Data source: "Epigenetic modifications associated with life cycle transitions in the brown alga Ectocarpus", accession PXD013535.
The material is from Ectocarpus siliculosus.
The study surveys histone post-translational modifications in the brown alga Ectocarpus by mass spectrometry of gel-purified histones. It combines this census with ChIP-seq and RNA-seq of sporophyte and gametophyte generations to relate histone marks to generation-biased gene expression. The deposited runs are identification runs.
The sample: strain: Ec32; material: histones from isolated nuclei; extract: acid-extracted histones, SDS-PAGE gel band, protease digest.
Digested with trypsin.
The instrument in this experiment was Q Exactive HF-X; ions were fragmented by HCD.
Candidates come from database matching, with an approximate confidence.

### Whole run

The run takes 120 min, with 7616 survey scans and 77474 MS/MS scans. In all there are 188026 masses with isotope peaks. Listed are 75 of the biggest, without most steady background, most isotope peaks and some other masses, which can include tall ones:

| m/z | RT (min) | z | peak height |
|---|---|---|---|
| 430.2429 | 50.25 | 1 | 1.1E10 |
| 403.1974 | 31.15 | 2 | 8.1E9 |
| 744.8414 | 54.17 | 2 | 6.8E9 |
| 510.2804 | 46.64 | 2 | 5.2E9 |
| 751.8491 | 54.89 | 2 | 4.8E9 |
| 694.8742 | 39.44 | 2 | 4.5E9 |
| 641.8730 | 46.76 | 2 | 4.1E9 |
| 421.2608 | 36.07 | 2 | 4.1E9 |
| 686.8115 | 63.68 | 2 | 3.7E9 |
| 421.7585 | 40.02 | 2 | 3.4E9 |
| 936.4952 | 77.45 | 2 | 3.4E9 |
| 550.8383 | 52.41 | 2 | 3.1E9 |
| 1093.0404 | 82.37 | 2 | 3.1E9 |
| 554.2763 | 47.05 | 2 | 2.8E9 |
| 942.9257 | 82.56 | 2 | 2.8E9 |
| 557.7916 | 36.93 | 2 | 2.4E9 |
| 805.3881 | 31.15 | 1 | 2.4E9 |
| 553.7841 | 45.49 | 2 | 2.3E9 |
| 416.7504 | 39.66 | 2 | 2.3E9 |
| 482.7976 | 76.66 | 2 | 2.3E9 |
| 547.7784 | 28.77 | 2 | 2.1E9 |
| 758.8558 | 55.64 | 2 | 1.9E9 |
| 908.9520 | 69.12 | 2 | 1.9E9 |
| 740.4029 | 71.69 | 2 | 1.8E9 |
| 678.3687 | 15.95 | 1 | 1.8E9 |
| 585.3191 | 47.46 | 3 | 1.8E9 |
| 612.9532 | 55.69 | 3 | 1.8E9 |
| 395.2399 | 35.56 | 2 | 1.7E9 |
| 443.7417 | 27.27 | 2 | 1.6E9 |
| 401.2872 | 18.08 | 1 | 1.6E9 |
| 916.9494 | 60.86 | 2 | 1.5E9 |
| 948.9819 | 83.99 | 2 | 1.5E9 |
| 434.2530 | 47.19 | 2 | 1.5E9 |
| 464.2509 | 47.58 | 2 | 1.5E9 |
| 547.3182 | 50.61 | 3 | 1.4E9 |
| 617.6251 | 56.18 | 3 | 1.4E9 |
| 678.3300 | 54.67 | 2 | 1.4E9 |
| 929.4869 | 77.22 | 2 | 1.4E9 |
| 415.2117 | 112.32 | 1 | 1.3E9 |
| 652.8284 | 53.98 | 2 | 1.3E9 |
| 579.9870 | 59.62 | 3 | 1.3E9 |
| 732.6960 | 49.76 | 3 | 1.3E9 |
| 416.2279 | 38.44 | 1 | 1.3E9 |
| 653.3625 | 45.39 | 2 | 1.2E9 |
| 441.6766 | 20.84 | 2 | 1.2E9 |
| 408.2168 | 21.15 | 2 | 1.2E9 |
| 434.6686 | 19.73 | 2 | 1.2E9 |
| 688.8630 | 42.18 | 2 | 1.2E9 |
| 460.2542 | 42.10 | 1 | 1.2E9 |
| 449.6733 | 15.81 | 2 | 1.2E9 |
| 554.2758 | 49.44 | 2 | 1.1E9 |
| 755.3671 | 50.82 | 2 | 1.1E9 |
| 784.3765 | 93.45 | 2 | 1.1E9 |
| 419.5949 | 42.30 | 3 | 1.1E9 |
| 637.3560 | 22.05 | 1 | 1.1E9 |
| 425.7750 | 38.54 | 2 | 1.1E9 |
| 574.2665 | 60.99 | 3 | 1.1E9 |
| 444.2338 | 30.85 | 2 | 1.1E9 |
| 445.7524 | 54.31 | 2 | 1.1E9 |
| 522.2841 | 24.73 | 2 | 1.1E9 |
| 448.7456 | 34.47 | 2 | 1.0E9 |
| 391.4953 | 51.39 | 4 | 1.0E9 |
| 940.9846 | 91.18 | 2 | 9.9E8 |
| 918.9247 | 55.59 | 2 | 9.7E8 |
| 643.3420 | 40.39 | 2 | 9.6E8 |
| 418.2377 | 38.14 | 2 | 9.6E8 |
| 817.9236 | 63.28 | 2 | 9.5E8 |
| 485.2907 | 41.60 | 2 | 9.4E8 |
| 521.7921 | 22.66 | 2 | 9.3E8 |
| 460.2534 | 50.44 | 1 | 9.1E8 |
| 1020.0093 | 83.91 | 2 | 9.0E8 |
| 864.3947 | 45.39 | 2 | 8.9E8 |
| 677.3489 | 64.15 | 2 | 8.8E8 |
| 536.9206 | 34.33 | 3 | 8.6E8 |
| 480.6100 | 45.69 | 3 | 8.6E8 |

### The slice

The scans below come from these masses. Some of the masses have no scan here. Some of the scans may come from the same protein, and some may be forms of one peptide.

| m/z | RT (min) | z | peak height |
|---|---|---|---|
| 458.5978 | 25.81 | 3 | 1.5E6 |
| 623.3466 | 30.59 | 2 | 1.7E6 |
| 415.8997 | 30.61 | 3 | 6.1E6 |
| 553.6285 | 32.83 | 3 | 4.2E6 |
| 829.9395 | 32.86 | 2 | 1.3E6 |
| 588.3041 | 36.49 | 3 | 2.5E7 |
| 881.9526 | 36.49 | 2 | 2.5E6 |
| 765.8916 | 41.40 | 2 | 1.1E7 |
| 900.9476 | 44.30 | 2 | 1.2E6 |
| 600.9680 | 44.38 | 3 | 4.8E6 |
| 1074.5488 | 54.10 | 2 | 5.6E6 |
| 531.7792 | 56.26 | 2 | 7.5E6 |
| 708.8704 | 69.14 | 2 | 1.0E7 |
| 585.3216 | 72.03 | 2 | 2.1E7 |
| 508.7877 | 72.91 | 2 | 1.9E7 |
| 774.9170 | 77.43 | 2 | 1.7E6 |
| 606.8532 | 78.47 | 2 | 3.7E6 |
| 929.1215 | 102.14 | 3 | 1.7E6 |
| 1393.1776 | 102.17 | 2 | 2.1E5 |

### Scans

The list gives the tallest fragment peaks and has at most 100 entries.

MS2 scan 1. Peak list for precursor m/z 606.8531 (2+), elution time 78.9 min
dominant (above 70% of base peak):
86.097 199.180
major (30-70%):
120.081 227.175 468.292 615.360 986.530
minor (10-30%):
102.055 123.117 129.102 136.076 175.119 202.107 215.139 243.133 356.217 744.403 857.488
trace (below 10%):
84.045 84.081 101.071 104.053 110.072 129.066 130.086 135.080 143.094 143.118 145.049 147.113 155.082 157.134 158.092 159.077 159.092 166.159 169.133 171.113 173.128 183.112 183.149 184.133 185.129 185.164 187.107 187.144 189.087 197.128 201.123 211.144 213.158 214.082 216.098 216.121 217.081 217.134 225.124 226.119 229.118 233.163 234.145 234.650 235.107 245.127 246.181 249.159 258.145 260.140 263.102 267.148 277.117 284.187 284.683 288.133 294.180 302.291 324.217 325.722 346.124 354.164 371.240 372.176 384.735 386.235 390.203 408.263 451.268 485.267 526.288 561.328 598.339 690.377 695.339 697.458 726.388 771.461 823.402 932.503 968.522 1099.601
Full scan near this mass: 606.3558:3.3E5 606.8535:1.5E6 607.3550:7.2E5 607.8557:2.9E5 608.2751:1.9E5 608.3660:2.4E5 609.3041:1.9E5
Suggested sequence: LIELEFPPVR
Estimated confidence: 99%
Fragment annotation: 84.045 imm E-H2O; 86.097 imm L/I; 102.055 imm E; 120.081 imm F; 158.092 y1-NH3; 169.133 internal PV-CO; 175.119 y1; 197.128 internal PV; 199.180 a2; 215.139 internal IE-CO; 217.134 internal FP-CO; 225.124 internal IE-H2O; 227.175 b2; 243.133 internal IE; 245.127 internal FP; 277.117 internal EF; 294.180 internal PPV; 354.164 internal ELE-H2O; 356.217 b3; 371.240 y3; 372.176 internal ELE; 390.203 internal LEF; 451.268 y4-NH3; 468.292 y4; 598.339 b5; 615.360 y5; 726.388 y6-H2O; 744.403 y6; 857.488 y7; 968.522 y8-H2O; 986.530 y8

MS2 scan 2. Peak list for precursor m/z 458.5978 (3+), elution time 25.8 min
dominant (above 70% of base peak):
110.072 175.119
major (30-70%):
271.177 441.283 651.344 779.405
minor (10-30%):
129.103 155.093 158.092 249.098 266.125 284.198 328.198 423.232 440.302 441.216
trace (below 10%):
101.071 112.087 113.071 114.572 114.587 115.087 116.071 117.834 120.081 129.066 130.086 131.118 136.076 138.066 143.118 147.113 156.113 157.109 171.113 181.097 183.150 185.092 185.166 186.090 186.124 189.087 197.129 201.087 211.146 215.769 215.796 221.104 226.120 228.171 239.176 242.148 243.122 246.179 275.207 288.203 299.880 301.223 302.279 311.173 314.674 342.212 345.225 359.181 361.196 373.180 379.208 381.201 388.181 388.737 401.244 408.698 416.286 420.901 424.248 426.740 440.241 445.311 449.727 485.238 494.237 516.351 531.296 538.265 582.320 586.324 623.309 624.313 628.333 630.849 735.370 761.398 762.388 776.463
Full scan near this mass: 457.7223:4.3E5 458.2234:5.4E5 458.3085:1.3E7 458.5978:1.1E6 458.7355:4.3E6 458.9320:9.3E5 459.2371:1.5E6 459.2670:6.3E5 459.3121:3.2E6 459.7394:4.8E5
Suggested sequence: IPSGKDPYAAVKK
Estimated confidence: 90%
Fragment annotation: 129.103 y1-H2O; 130.086 y1-NH3; 136.076 imm Y; 147.113 y1; 183.150 a2; 211.146 b2; 242.148 b5++; 275.207 y2; 388.737 y7++; 420.901 y12+++; 445.311 y4; 516.351 y5; 582.320 y11++; 630.849 y12++; 776.463 y7
Likely interfering peptide: HQLDTFR/2 at m/z 458.74, with 175.119 y1; 266.125 b2; 379.208 b3; 423.232 y3; 494.237 b4; 651.344 y5; 779.405 y6

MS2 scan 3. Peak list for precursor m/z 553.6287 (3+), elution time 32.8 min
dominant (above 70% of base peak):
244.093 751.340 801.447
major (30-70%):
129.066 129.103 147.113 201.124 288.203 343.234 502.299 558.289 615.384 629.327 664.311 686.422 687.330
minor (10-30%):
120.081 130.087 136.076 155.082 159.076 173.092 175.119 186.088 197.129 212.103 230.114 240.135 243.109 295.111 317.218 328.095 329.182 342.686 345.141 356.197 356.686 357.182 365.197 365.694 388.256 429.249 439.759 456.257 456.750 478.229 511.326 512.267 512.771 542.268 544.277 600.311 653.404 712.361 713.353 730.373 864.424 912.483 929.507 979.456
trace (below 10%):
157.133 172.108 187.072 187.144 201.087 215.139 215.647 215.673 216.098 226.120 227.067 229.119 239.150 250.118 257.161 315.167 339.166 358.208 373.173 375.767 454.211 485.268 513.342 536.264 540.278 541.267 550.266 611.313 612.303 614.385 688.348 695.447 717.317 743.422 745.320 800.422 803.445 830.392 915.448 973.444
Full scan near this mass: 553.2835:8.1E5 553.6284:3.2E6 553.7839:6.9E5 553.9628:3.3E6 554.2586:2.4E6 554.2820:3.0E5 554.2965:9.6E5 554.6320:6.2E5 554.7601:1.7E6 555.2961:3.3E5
Suggested sequence: KQTAEATQDAINAGIK
Estimated confidence: 99%
Fragment annotation: 120.081 b2-H2O++; 129.066 internal AG; 129.103 y1-H2O; 130.087 y1-NH3; 147.113 y1; 155.082 internal TA-H2O; 159.076 internal DA-CO; 173.092 internal TA; 186.088 internal NA; 187.072 internal DA; 201.087 internal AE; 212.103 internal QT-H2O; 216.098 internal QD-CO; 230.114 internal QT; 239.150 b2-H2O; 240.135 b2-NH3; 243.109 internal NAG; 244.093 internal QD; 257.161 b2; 315.167 b6++; 317.218 y3; 345.141 internal TQD; 356.686 b7-H2O++; 358.208 b3; 365.694 b7++; 373.173 internal TAEA; 388.256 y4; 429.249 b4; 478.229 b9-H2O++; 485.268 y5-NH3; 502.299 y5; 540.278 b5-H2O; 541.267 b5-NH3; 558.289 b5; 611.313 b6-H2O; 612.303 b6-NH3; 615.384 y6; 629.327 b6; 686.422 y7; 712.361 b7-H2O; 713.353 b7-NH3; 730.373 b7; 801.447 y8; 912.483 y9-NH3; 929.507 y9

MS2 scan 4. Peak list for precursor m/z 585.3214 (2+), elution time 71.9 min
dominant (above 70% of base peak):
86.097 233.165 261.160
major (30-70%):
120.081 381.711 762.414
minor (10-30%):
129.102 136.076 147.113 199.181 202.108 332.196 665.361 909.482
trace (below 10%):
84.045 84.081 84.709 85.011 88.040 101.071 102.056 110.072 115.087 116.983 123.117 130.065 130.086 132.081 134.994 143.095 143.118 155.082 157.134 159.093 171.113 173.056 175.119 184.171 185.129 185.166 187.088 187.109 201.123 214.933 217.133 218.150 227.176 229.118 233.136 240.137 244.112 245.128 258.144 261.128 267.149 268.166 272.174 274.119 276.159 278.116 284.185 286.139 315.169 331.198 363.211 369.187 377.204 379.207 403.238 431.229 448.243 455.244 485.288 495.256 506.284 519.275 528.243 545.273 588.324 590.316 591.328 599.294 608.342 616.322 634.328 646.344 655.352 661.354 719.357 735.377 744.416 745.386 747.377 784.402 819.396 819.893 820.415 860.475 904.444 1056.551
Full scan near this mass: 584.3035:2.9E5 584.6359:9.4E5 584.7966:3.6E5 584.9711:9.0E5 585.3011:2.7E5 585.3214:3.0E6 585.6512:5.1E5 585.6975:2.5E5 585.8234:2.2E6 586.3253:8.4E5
Suggested sequence: IFFPGLYNAK
Estimated confidence: 99%
Fragment annotation: 84.081 imm K-NH3; 86.097 imm L/I; 120.081 imm F; 129.102 y1-H2O; 130.086 y1-NH3; 136.076 imm Y; 143.118 internal GL-CO; 147.113 y1; 155.082 internal PG; 171.113 internal GL; 201.123 y2-NH3; 217.133 internal FP-CO; 218.150 y2; 233.165 a2; 245.128 internal FP; 261.160 b2; 268.166 internal PGL; 278.116 internal YN; 315.169 y3-NH3; 332.196 y3; 381.711 y7++; 431.229 internal PGLY; 455.244 y8++; 495.256 y4; 545.273 internal PGLYN; 608.342 y5; 665.361 y6; 745.386 y7-NH3; 762.414 y7; 909.482 y8; 1056.551 y9

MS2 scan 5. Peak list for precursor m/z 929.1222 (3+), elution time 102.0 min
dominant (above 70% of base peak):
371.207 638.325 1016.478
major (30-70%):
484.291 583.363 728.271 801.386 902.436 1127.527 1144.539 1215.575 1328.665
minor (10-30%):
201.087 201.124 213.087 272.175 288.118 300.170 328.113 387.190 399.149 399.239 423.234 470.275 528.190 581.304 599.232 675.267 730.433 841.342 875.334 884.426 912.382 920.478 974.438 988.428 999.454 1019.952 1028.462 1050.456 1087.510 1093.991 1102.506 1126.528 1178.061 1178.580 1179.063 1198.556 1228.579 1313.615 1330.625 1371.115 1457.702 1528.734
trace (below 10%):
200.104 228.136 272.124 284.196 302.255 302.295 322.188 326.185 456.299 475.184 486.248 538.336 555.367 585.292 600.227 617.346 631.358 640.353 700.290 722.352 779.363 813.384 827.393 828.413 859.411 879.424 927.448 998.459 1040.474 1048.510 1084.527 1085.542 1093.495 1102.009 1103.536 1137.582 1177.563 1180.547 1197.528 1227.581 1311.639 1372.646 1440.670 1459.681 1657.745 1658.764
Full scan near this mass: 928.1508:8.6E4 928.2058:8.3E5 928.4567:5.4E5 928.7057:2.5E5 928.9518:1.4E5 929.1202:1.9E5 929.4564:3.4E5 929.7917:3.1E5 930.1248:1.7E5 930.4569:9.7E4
Suggested sequence: ALWLVFPDDAEAELAQNTYGGTTFR
Estimated confidence: 99%
Fragment annotation: 200.104 internal AQ; 201.087 internal AE; 213.087 internal PD; 272.124 internal AEA; 272.175 internal LW-CO; 300.170 internal LW; 322.188 y2; 328.113 internal PDD; 371.207 b3; 399.149 internal PDDA; 399.239 internal WLV; 423.234 y3; 456.299 a4; 475.184 internal FPDD; 484.291 b4; 528.190 internal PDDAE; 555.367 a5; 581.304 y5; 583.363 b5; 599.232 internal PDDAEA; 638.325 y6; 730.433 b6; 801.386 y7; 884.426 y8-H2O; 902.436 y8; 998.459 y9-H2O; 999.454 y9-NH3; 1016.478 y9; 1019.952 y19-NH3++; 1028.462 y19++; 1093.495 y20-NH3++; 1093.991 y20-NH3++ isotope; 1102.009 y20++; 1102.506 y20++ isotope; 1126.528 y10-H2O; 1144.539 y10; 1198.556 y11-NH3; 1215.575 y11; 1311.639 y12-NH3; 1328.665 b12; 1440.670 y13-NH3; 1457.702 b13; 1528.734 y14

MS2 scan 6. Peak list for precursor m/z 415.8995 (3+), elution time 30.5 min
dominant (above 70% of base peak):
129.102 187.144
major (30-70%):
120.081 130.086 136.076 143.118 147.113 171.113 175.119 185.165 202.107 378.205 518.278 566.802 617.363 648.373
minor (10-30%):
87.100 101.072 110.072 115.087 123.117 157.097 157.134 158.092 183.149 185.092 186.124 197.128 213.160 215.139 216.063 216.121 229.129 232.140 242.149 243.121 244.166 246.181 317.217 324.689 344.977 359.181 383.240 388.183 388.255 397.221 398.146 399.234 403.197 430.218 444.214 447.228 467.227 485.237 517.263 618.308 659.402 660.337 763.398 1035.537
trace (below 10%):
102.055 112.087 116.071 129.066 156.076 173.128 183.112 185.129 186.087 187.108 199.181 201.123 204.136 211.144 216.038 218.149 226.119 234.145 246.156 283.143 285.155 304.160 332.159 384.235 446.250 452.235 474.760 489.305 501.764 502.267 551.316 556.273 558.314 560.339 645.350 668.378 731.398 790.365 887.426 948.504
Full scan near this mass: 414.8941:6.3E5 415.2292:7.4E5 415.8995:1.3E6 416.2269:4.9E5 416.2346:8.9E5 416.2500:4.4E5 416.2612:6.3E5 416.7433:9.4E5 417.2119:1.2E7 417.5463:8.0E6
Compared with scan 2, this peptide measures about 128.09 Da lighter. The peaks in common include scan 2's b2, b5++ and y1. Moved by the same mass, divided by the ion's charge: that scan's y4 to 317.217 (y3 here), y5 to 388.255 (y4 here), y7 to 648.373 (y6 here), y7++ to 324.689 (y6++ here), y11++ to 518.278 (y10++ here).
Suggested sequence: IPSGKDPYAAVK
Estimated confidence: 99%
Fragment annotation: 129.102 y1-H2O; 130.086 y1-NH3; 136.076 imm Y; 147.113 y1; 183.149 a2; 211.144 b2; 242.149 b5++; 246.181 y2; 317.217 y3; 324.689 y6++; 332.159 internal PYA; 378.205 y11+++; 388.183 internal SGKD; 388.255 y4; 403.197 internal PYAA; 446.250 y8++; 474.760 y9++; 485.237 internal PSGKD; 502.267 internal PYAAV; 518.278 y10++; 551.316 y5; 566.802 y11++; 648.373 y6; 763.398 y7; 948.504 y9; 1035.537 y10

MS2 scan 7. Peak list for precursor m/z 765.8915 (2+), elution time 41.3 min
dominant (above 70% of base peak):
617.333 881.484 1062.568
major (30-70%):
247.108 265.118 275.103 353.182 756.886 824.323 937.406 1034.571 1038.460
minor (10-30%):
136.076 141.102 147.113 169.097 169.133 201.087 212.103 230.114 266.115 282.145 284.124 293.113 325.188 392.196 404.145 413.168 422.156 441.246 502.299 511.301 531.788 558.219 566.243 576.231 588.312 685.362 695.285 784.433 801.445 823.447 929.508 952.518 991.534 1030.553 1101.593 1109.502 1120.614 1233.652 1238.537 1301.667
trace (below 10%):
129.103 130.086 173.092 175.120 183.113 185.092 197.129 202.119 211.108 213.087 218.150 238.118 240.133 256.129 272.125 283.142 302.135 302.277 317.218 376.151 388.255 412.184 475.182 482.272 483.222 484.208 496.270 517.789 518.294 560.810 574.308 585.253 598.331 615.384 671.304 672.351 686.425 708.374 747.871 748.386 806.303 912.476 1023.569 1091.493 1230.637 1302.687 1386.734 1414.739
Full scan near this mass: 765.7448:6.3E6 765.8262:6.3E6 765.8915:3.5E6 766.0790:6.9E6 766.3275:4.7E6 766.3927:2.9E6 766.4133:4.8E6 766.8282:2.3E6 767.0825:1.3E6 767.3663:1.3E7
Relative to scan 3, the neutral mass is about 128.10 Da lighter. Recurring here: that scan's y1, y3, y4, y5, y6, y7, y8 and y9. Shifted by that mass: that scan's b3 to 230.114 (b2 here).
Suggested sequence: QTAEATQDAINAGIK
Estimated confidence: 99%
Fragment annotation: 129.103 y1-H2O; 130.086 y1-NH3; 147.113 y1; 202.119 a2; 212.103 b2-H2O; 213.087 b2-NH3; 230.114 b2; 283.142 b3-H2O; 284.124 b3-NH3; 317.218 y3; 388.255 y4; 412.184 b4-H2O; 413.168 b4-NH3; 483.222 b5-H2O; 484.208 b5-NH3; 502.299 y5; 585.253 b6-NH3; 615.384 y6; 686.425 y7; 756.886 precursor-H2O++; 801.445 y8; 912.476 y9-NH3; 929.508 y9; 1030.553 y10; 1101.593 y11; 1230.637 y12; 1301.667 y13

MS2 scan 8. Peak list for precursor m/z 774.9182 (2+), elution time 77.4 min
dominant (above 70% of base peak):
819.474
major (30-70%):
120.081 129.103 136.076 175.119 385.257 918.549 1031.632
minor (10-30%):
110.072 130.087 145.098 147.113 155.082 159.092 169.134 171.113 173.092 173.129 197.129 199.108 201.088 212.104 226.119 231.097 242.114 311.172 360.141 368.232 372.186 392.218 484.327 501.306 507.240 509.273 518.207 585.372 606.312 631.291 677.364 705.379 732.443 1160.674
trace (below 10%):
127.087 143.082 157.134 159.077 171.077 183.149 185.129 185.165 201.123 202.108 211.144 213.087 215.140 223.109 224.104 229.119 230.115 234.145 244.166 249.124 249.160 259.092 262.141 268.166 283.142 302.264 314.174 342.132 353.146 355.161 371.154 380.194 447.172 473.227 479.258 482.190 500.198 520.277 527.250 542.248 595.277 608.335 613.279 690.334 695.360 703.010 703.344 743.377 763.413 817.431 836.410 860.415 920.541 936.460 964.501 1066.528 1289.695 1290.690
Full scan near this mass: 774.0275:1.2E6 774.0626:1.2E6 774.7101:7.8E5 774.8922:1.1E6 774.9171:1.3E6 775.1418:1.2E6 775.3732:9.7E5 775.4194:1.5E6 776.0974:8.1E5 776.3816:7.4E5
Suggested sequence: ASTEELVSFTVPLR
Estimated confidence: 99%
Fragment annotation: 120.081 imm F; 159.077 b2; 175.119 y1; 242.114 b3-H2O; 342.132 internal TEE-H2O; 360.141 internal TEE; 368.232 y3-NH3; 371.154 b4-H2O; 385.257 y3; 447.172 internal STEE; 473.227 internal TEEL; 484.327 y4; 500.198 b5-H2O; 518.207 b5; 585.372 y5; 613.279 b6-H2O; 631.291 b6; 732.443 y6; 819.474 y7; 918.549 y8; 1031.632 y9; 1160.674 y10; 1289.695 y11; 1290.690 y11 isotope

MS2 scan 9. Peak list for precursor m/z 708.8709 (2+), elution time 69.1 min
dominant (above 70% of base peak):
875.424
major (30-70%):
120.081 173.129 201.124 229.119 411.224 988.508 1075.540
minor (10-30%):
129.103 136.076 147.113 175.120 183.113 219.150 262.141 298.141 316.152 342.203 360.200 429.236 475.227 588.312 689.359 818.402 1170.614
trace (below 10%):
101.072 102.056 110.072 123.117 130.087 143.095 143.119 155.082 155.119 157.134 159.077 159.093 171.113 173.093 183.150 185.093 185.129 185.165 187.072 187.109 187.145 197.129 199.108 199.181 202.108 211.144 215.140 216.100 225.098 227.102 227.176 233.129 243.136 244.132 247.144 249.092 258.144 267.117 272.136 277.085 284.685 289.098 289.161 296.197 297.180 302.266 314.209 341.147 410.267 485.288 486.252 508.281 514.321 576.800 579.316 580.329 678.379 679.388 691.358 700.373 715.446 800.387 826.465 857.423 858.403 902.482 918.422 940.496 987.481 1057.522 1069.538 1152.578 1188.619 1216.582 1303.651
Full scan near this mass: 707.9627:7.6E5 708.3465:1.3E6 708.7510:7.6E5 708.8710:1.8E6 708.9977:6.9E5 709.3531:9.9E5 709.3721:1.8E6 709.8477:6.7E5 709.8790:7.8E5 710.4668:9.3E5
Suggested sequence: LDISLGETLDANR
Estimated confidence: 99%
Fragment annotation: 102.056 imm E; 143.119 internal LG-CO; 159.077 internal GE-CO; 171.113 internal LG; 175.120 y1; 187.072 internal GE; 187.145 internal TL-CO; 197.129 internal TL-H2O; 201.124 a2; 215.140 internal TL; 229.119 b2; 258.144 internal SLG; 272.136 y2-NH3; 289.161 y2; 298.141 internal DIS-H2O; 314.209 a3; 316.152 internal DIS; 342.203 b3; 360.200 y3; 411.224 b4-H2O; 429.236 b4; 475.227 y4; 588.312 y5; 689.359 y6; 800.387 y7-H2O; 818.402 y7; 858.403 y8-NH3; 875.424 y8; 988.508 y9; 1075.540 y10; 1170.614 y11-H2O; 1188.619 y11; 1303.651 y12

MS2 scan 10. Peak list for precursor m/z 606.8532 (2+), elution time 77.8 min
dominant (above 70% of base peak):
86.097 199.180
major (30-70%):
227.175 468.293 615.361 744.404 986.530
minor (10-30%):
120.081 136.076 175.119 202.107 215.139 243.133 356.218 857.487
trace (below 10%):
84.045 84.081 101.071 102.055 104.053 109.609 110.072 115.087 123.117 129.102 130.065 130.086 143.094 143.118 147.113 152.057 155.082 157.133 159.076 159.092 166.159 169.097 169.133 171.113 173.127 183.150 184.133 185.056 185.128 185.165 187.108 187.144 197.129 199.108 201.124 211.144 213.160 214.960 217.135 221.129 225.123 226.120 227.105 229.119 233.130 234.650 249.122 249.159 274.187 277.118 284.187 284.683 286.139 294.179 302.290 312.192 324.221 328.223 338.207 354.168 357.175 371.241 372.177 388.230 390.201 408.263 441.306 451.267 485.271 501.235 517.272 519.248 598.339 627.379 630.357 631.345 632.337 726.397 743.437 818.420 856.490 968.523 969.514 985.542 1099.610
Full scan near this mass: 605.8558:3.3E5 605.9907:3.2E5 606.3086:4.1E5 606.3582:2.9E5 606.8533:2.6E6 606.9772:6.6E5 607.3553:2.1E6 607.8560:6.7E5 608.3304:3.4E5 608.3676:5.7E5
Same precursor as scan 1. The peaks in common include that scan's b5, y1, y3, y4, y5, y6, y7 and y8.
Suggested sequence: LIELEFPPVR
Estimated confidence: 99%
Fragment annotation: 84.045 imm E-H2O; 86.097 imm L/I; 102.055 imm E; 120.081 imm F; 169.133 internal PV-CO; 175.119 y1; 197.129 internal PV; 199.180 a2; 215.139 internal IE-CO; 225.123 internal IE-H2O; 227.175 b2; 243.133 internal IE; 249.122 internal EF-CO; 274.187 y2; 277.118 internal EF; 294.179 internal PPV; 328.223 a3; 338.207 b3-H2O; 354.168 internal ELE-H2O; 356.218 b3; 371.241 y3; 372.177 internal ELE; 390.201 internal LEF; 451.267 y4-NH3; 468.293 y4; 519.248 internal ELEF; 598.339 b5; 615.361 y5; 726.397 y6-H2O; 744.404 y6; 857.487 y7; 968.523 y8-H2O; 986.530 y8; 1099.610 y9
Likely interfering peptide: IADGLGDGEVM(+15.99)LLENVR/3 at m/z 606.31, with 185.128 b2; 357.175 b4; 388.230 y3; 517.272 y4; 630.357 y5; 743.437 y6

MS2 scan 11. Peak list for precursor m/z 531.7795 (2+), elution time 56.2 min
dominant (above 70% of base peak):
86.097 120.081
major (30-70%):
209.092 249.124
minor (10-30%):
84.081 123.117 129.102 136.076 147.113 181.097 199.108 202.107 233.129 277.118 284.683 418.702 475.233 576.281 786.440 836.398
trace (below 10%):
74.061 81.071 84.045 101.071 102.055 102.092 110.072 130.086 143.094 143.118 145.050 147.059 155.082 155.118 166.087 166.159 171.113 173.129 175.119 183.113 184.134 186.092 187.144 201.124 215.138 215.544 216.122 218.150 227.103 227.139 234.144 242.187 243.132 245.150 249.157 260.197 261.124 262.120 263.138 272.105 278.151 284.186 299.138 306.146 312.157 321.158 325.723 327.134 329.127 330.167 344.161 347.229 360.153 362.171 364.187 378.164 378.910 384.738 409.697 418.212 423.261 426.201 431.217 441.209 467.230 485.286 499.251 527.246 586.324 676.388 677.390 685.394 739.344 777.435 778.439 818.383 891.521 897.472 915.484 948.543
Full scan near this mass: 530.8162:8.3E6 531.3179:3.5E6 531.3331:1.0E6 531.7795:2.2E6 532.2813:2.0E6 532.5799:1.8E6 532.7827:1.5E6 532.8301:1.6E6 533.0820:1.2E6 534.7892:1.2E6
Suggested sequence: FETVYYLK
Estimated confidence: 99%
Fragment annotation: 74.061 imm T; 84.045 imm E-H2O; 84.081 imm K-NH3; 86.097 imm L/I; 102.055 imm E; 120.081 imm F; 129.102 y1-H2O; 130.086 y1-NH3; 136.076 imm Y; 147.113 y1; 242.187 y2-H2O; 249.124 a2; 260.197 y2; 277.118 b2; 312.157 internal ETV-H2O; 330.167 internal ETV; 360.153 b3-H2O; 364.187 internal TVY; 378.164 b3; 423.261 y3; 426.201 internal VYY; 586.324 y4; 685.394 y5; 786.440 y6; 897.472 y7-H2O; 915.484 y7

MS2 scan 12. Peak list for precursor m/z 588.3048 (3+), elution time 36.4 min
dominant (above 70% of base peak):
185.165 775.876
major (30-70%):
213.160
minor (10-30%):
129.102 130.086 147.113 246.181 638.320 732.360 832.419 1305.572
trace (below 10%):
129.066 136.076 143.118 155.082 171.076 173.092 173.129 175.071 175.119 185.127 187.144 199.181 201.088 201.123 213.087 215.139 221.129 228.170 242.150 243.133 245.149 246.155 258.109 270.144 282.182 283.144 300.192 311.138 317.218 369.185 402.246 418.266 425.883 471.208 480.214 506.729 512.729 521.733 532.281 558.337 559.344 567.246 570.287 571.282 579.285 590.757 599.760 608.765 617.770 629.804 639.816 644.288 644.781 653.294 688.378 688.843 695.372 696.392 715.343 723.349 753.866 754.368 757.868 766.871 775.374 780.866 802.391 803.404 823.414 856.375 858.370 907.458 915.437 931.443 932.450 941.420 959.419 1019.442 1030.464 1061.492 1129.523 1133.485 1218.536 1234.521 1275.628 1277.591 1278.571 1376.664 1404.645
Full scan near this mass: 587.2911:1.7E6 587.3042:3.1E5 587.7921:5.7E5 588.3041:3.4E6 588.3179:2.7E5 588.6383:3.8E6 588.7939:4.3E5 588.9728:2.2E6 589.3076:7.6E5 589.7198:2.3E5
Suggested sequence: VLSSTPDRPDYNTAVK
Estimated confidence: 99%
Fragment annotation: 129.102 y1-H2O; 130.086 y1-NH3; 136.076 imm Y; 147.113 y1; 155.082 internal TA-H2O; 173.092 internal TA; 175.071 internal SS; 185.165 a2; 201.123 y4-NH3++; 213.087 internal PD; 213.160 b2; 228.170 y2-H2O; 246.181 y2; 282.182 b3-H2O; 300.192 b3; 317.218 y3; 369.185 internal PDR; 418.266 y4; 532.281 y9++; 629.804 y11-NH3++; 638.320 y11++; 688.843 y12++; 695.372 y6; 723.349 y13-H2O++; 732.360 y13++; 766.871 y14-H2O++; 775.876 y14++; 823.414 y15-H2O++; 832.419 y15++; 907.458 y8; 1275.628 y11

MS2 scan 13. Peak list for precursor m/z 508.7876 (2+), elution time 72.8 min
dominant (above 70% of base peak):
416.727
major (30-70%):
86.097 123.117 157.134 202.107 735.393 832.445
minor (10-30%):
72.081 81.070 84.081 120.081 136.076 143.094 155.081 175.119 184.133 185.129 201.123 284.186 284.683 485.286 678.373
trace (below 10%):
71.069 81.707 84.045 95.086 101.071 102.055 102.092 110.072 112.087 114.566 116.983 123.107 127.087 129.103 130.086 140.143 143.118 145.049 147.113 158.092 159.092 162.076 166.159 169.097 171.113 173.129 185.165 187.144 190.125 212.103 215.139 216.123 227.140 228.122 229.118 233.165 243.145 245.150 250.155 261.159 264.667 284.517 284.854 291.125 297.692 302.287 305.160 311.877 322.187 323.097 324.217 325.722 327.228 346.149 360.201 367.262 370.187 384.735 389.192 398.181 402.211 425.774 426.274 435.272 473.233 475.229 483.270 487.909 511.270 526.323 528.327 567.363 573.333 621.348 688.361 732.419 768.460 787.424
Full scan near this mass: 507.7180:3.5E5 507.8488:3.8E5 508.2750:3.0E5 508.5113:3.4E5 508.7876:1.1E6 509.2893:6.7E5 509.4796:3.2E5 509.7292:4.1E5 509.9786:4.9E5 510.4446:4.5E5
Suggested sequence: ALPGGWIFR
Estimated confidence: 99%
Fragment annotation: 86.097 imm L/I; 112.087 imm R-NH3; 120.081 imm F; 127.087 internal PG-CO; 155.081 internal PG; 157.134 a2; 158.092 y1-NH3; 159.092 imm W; 175.119 y1; 185.129 b2; 212.103 internal PGG; 233.165 internal IF-CO; 261.159 internal IF; 305.160 y2-NH3; 322.187 y2; 398.181 internal PGGW; 416.727 y7++; 435.272 y3; 511.270 internal PGGWI; 621.348 y4; 678.373 y5; 735.393 y6; 832.445 y7

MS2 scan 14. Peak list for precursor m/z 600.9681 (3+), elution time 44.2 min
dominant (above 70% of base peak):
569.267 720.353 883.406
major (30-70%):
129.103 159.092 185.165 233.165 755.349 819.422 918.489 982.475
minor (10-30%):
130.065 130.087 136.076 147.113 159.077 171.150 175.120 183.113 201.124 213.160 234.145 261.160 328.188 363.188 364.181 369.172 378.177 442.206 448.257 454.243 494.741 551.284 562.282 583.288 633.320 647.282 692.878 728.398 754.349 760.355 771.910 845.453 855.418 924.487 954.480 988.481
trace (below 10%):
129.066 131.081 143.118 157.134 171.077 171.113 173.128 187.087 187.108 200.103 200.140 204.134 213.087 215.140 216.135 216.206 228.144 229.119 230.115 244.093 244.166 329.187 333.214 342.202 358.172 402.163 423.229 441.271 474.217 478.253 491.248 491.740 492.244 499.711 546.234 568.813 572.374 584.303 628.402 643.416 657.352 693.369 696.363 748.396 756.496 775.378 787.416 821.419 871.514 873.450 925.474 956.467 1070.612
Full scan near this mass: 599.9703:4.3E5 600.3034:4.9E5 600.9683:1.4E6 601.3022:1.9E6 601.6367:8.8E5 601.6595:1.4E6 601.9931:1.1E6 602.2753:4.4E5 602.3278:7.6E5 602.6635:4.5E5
Suggested sequence: RAPEDWQVVSAAQSEK
Estimated confidence: 95%
Fragment annotation: 129.103 y1-H2O; 130.087 y1-NH3; 131.081 internal SA-CO; 147.113 y1; 159.077 internal SA; 159.092 imm W; 187.108 internal VS; 200.103 internal AQ; 228.144 b2; 230.115 internal SAA; 358.172 internal SAAQ; 363.188 y3; 369.172 b6-H2O++; 378.177 b6++; 442.206 b7++; 454.243 b4; 474.217 y4-NH3; 491.248 y4; 491.740 b8++; 492.244 b8++ isotope; 562.282 y5; 569.267 b5; 633.320 y6; 720.353 y7; 755.349 b6; 819.422 y8; 883.406 b7; 918.489 y9; 954.480 a8; 982.475 b8
Likely interfering peptide: VLDLITHM(+15.99)DK/2 at m/z 600.82, with 213.160 b2; 328.188 b3; 441.271 b4; 546.234 y4; 647.282 y5; 873.450 y7; 988.481 y8

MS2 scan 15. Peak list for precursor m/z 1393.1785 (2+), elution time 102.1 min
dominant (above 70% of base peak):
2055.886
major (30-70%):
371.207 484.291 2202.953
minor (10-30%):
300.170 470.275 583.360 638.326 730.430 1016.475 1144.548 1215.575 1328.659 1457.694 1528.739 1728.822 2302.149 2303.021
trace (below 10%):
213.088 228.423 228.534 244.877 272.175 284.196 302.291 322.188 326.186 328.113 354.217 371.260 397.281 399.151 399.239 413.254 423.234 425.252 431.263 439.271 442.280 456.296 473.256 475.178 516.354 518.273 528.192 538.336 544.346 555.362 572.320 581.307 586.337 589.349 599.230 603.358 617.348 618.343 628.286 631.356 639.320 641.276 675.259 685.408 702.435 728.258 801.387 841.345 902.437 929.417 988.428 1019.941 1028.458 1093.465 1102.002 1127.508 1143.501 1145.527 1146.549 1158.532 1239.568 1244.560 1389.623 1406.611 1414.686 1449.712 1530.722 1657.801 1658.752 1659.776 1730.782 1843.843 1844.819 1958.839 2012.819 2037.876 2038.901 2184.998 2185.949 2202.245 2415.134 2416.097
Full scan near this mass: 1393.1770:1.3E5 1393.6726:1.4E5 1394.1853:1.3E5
The same neutral mass as scan 5, in a different charge state and at about the same time. Shared peaks include scan 5's y7, y8, y9, y10, y11, y14, y19++ and y20++.
Suggested sequence: ALWLVFPDDAEAELAQNTYGGTTFR
Estimated confidence: 99%
Fragment annotation: 213.088 internal PD; 272.175 internal LW-CO; 300.170 internal LW; 322.188 y2; 328.113 internal PDD; 371.207 b3; 399.151 internal PDDA; 399.239 internal WLV; 413.254 internal LWL; 423.234 y3; 456.296 a4; 484.291 b4; 528.192 internal PDDAE; 555.362 a5; 581.307 y5; 583.360 b5; 599.230 internal PDDAEA; 638.326 y6; 702.435 a6; 730.430 b6; 801.387 y7; 902.437 y8; 1016.475 y9; 1019.941 y19-NH3++; 1028.458 y19++; 1102.002 y20++; 1127.508 y10-NH3; 1144.548 y10; 1215.575 y11; 1328.659 b12; 1457.694 b13; 1528.739 y14; 1657.801 y15; 1728.822 y16; 1843.843 y17; 2038.901 y19-NH3; 2184.998 y20-H2O; 2185.949 y20-NH3; 2415.134 y22

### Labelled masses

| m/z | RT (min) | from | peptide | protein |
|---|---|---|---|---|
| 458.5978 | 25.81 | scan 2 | IPSGKDPYAAVKK | DUF1995 domain-containing protein (D7G8C6) |
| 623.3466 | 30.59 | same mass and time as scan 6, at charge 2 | IPSGKDPYAAVK | DUF1995 domain-containing protein (D7G8C6) |
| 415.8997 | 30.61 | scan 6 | IPSGKDPYAAVK | DUF1995 domain-containing protein (D7G8C6) |
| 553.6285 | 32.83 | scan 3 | KQTAEATQDAINAGIK | DUF1995 domain-containing protein (D7G8C6) |
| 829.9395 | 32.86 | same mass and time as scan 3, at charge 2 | KQTAEATQDAINAGIK | DUF1995 domain-containing protein (D7G8C6) |
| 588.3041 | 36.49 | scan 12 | VLSSTPDRPDYNTAVK | DUF1995 domain-containing protein (D7G8C6) |
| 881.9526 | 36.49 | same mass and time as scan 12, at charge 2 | VLSSTPDRPDYNTAVK | DUF1995 domain-containing protein (D7G8C6) |
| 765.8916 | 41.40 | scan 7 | QTAEATQDAINAGIK | DUF1995 domain-containing protein (D7G8C6) |
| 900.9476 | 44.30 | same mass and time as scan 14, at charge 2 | RAPEDWQVVSAAQSEK | DUF1995 domain-containing protein (D7G8C6) |
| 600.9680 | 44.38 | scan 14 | RAPEDWQVVSAAQSEK | DUF1995 domain-containing protein (D7G8C6) |
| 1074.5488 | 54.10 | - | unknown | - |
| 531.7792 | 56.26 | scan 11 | FETVYYLK | DUF1995 domain-containing protein (D7G8C6) |
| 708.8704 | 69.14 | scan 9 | LDISLGETLDANR | DUF1995 domain-containing protein (D7G8C6) |
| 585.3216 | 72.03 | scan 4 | IFFPGLYNAK | DUF1995 domain-containing protein (D7G8C6) |
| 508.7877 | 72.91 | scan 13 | ALPGGWIFR | DUF1995 domain-containing protein (D7G8C6) |
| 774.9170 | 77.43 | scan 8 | ASTEELVSFTVPLR | type I protein arginine methyltransferase (D8LEN8) |
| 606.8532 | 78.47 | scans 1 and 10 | LIELEFPPVR | DUF1995 domain-containing protein (D7G8C6) |
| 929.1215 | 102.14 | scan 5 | ALWLVFPDDAEAELAQNTYGGTTFR | DUF1995 domain-containing protein (D7G8C6) |
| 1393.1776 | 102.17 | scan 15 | ALWLVFPDDAEAELAQNTYGGTTFR | DUF1995 domain-containing protein (D7G8C6) |

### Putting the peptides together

- Scans 1, 2, 3, 4, 5, 6, 7, 9, 10, 11, 12, 13, 14 and 15: 12 peptides of DUF1995 domain-containing protein (Esi_0088_0071, D7G8C6). These scans cover residues 74-111, 114-126, 143-167, 229-238, 245-277 and 287-302 of its 314 residues.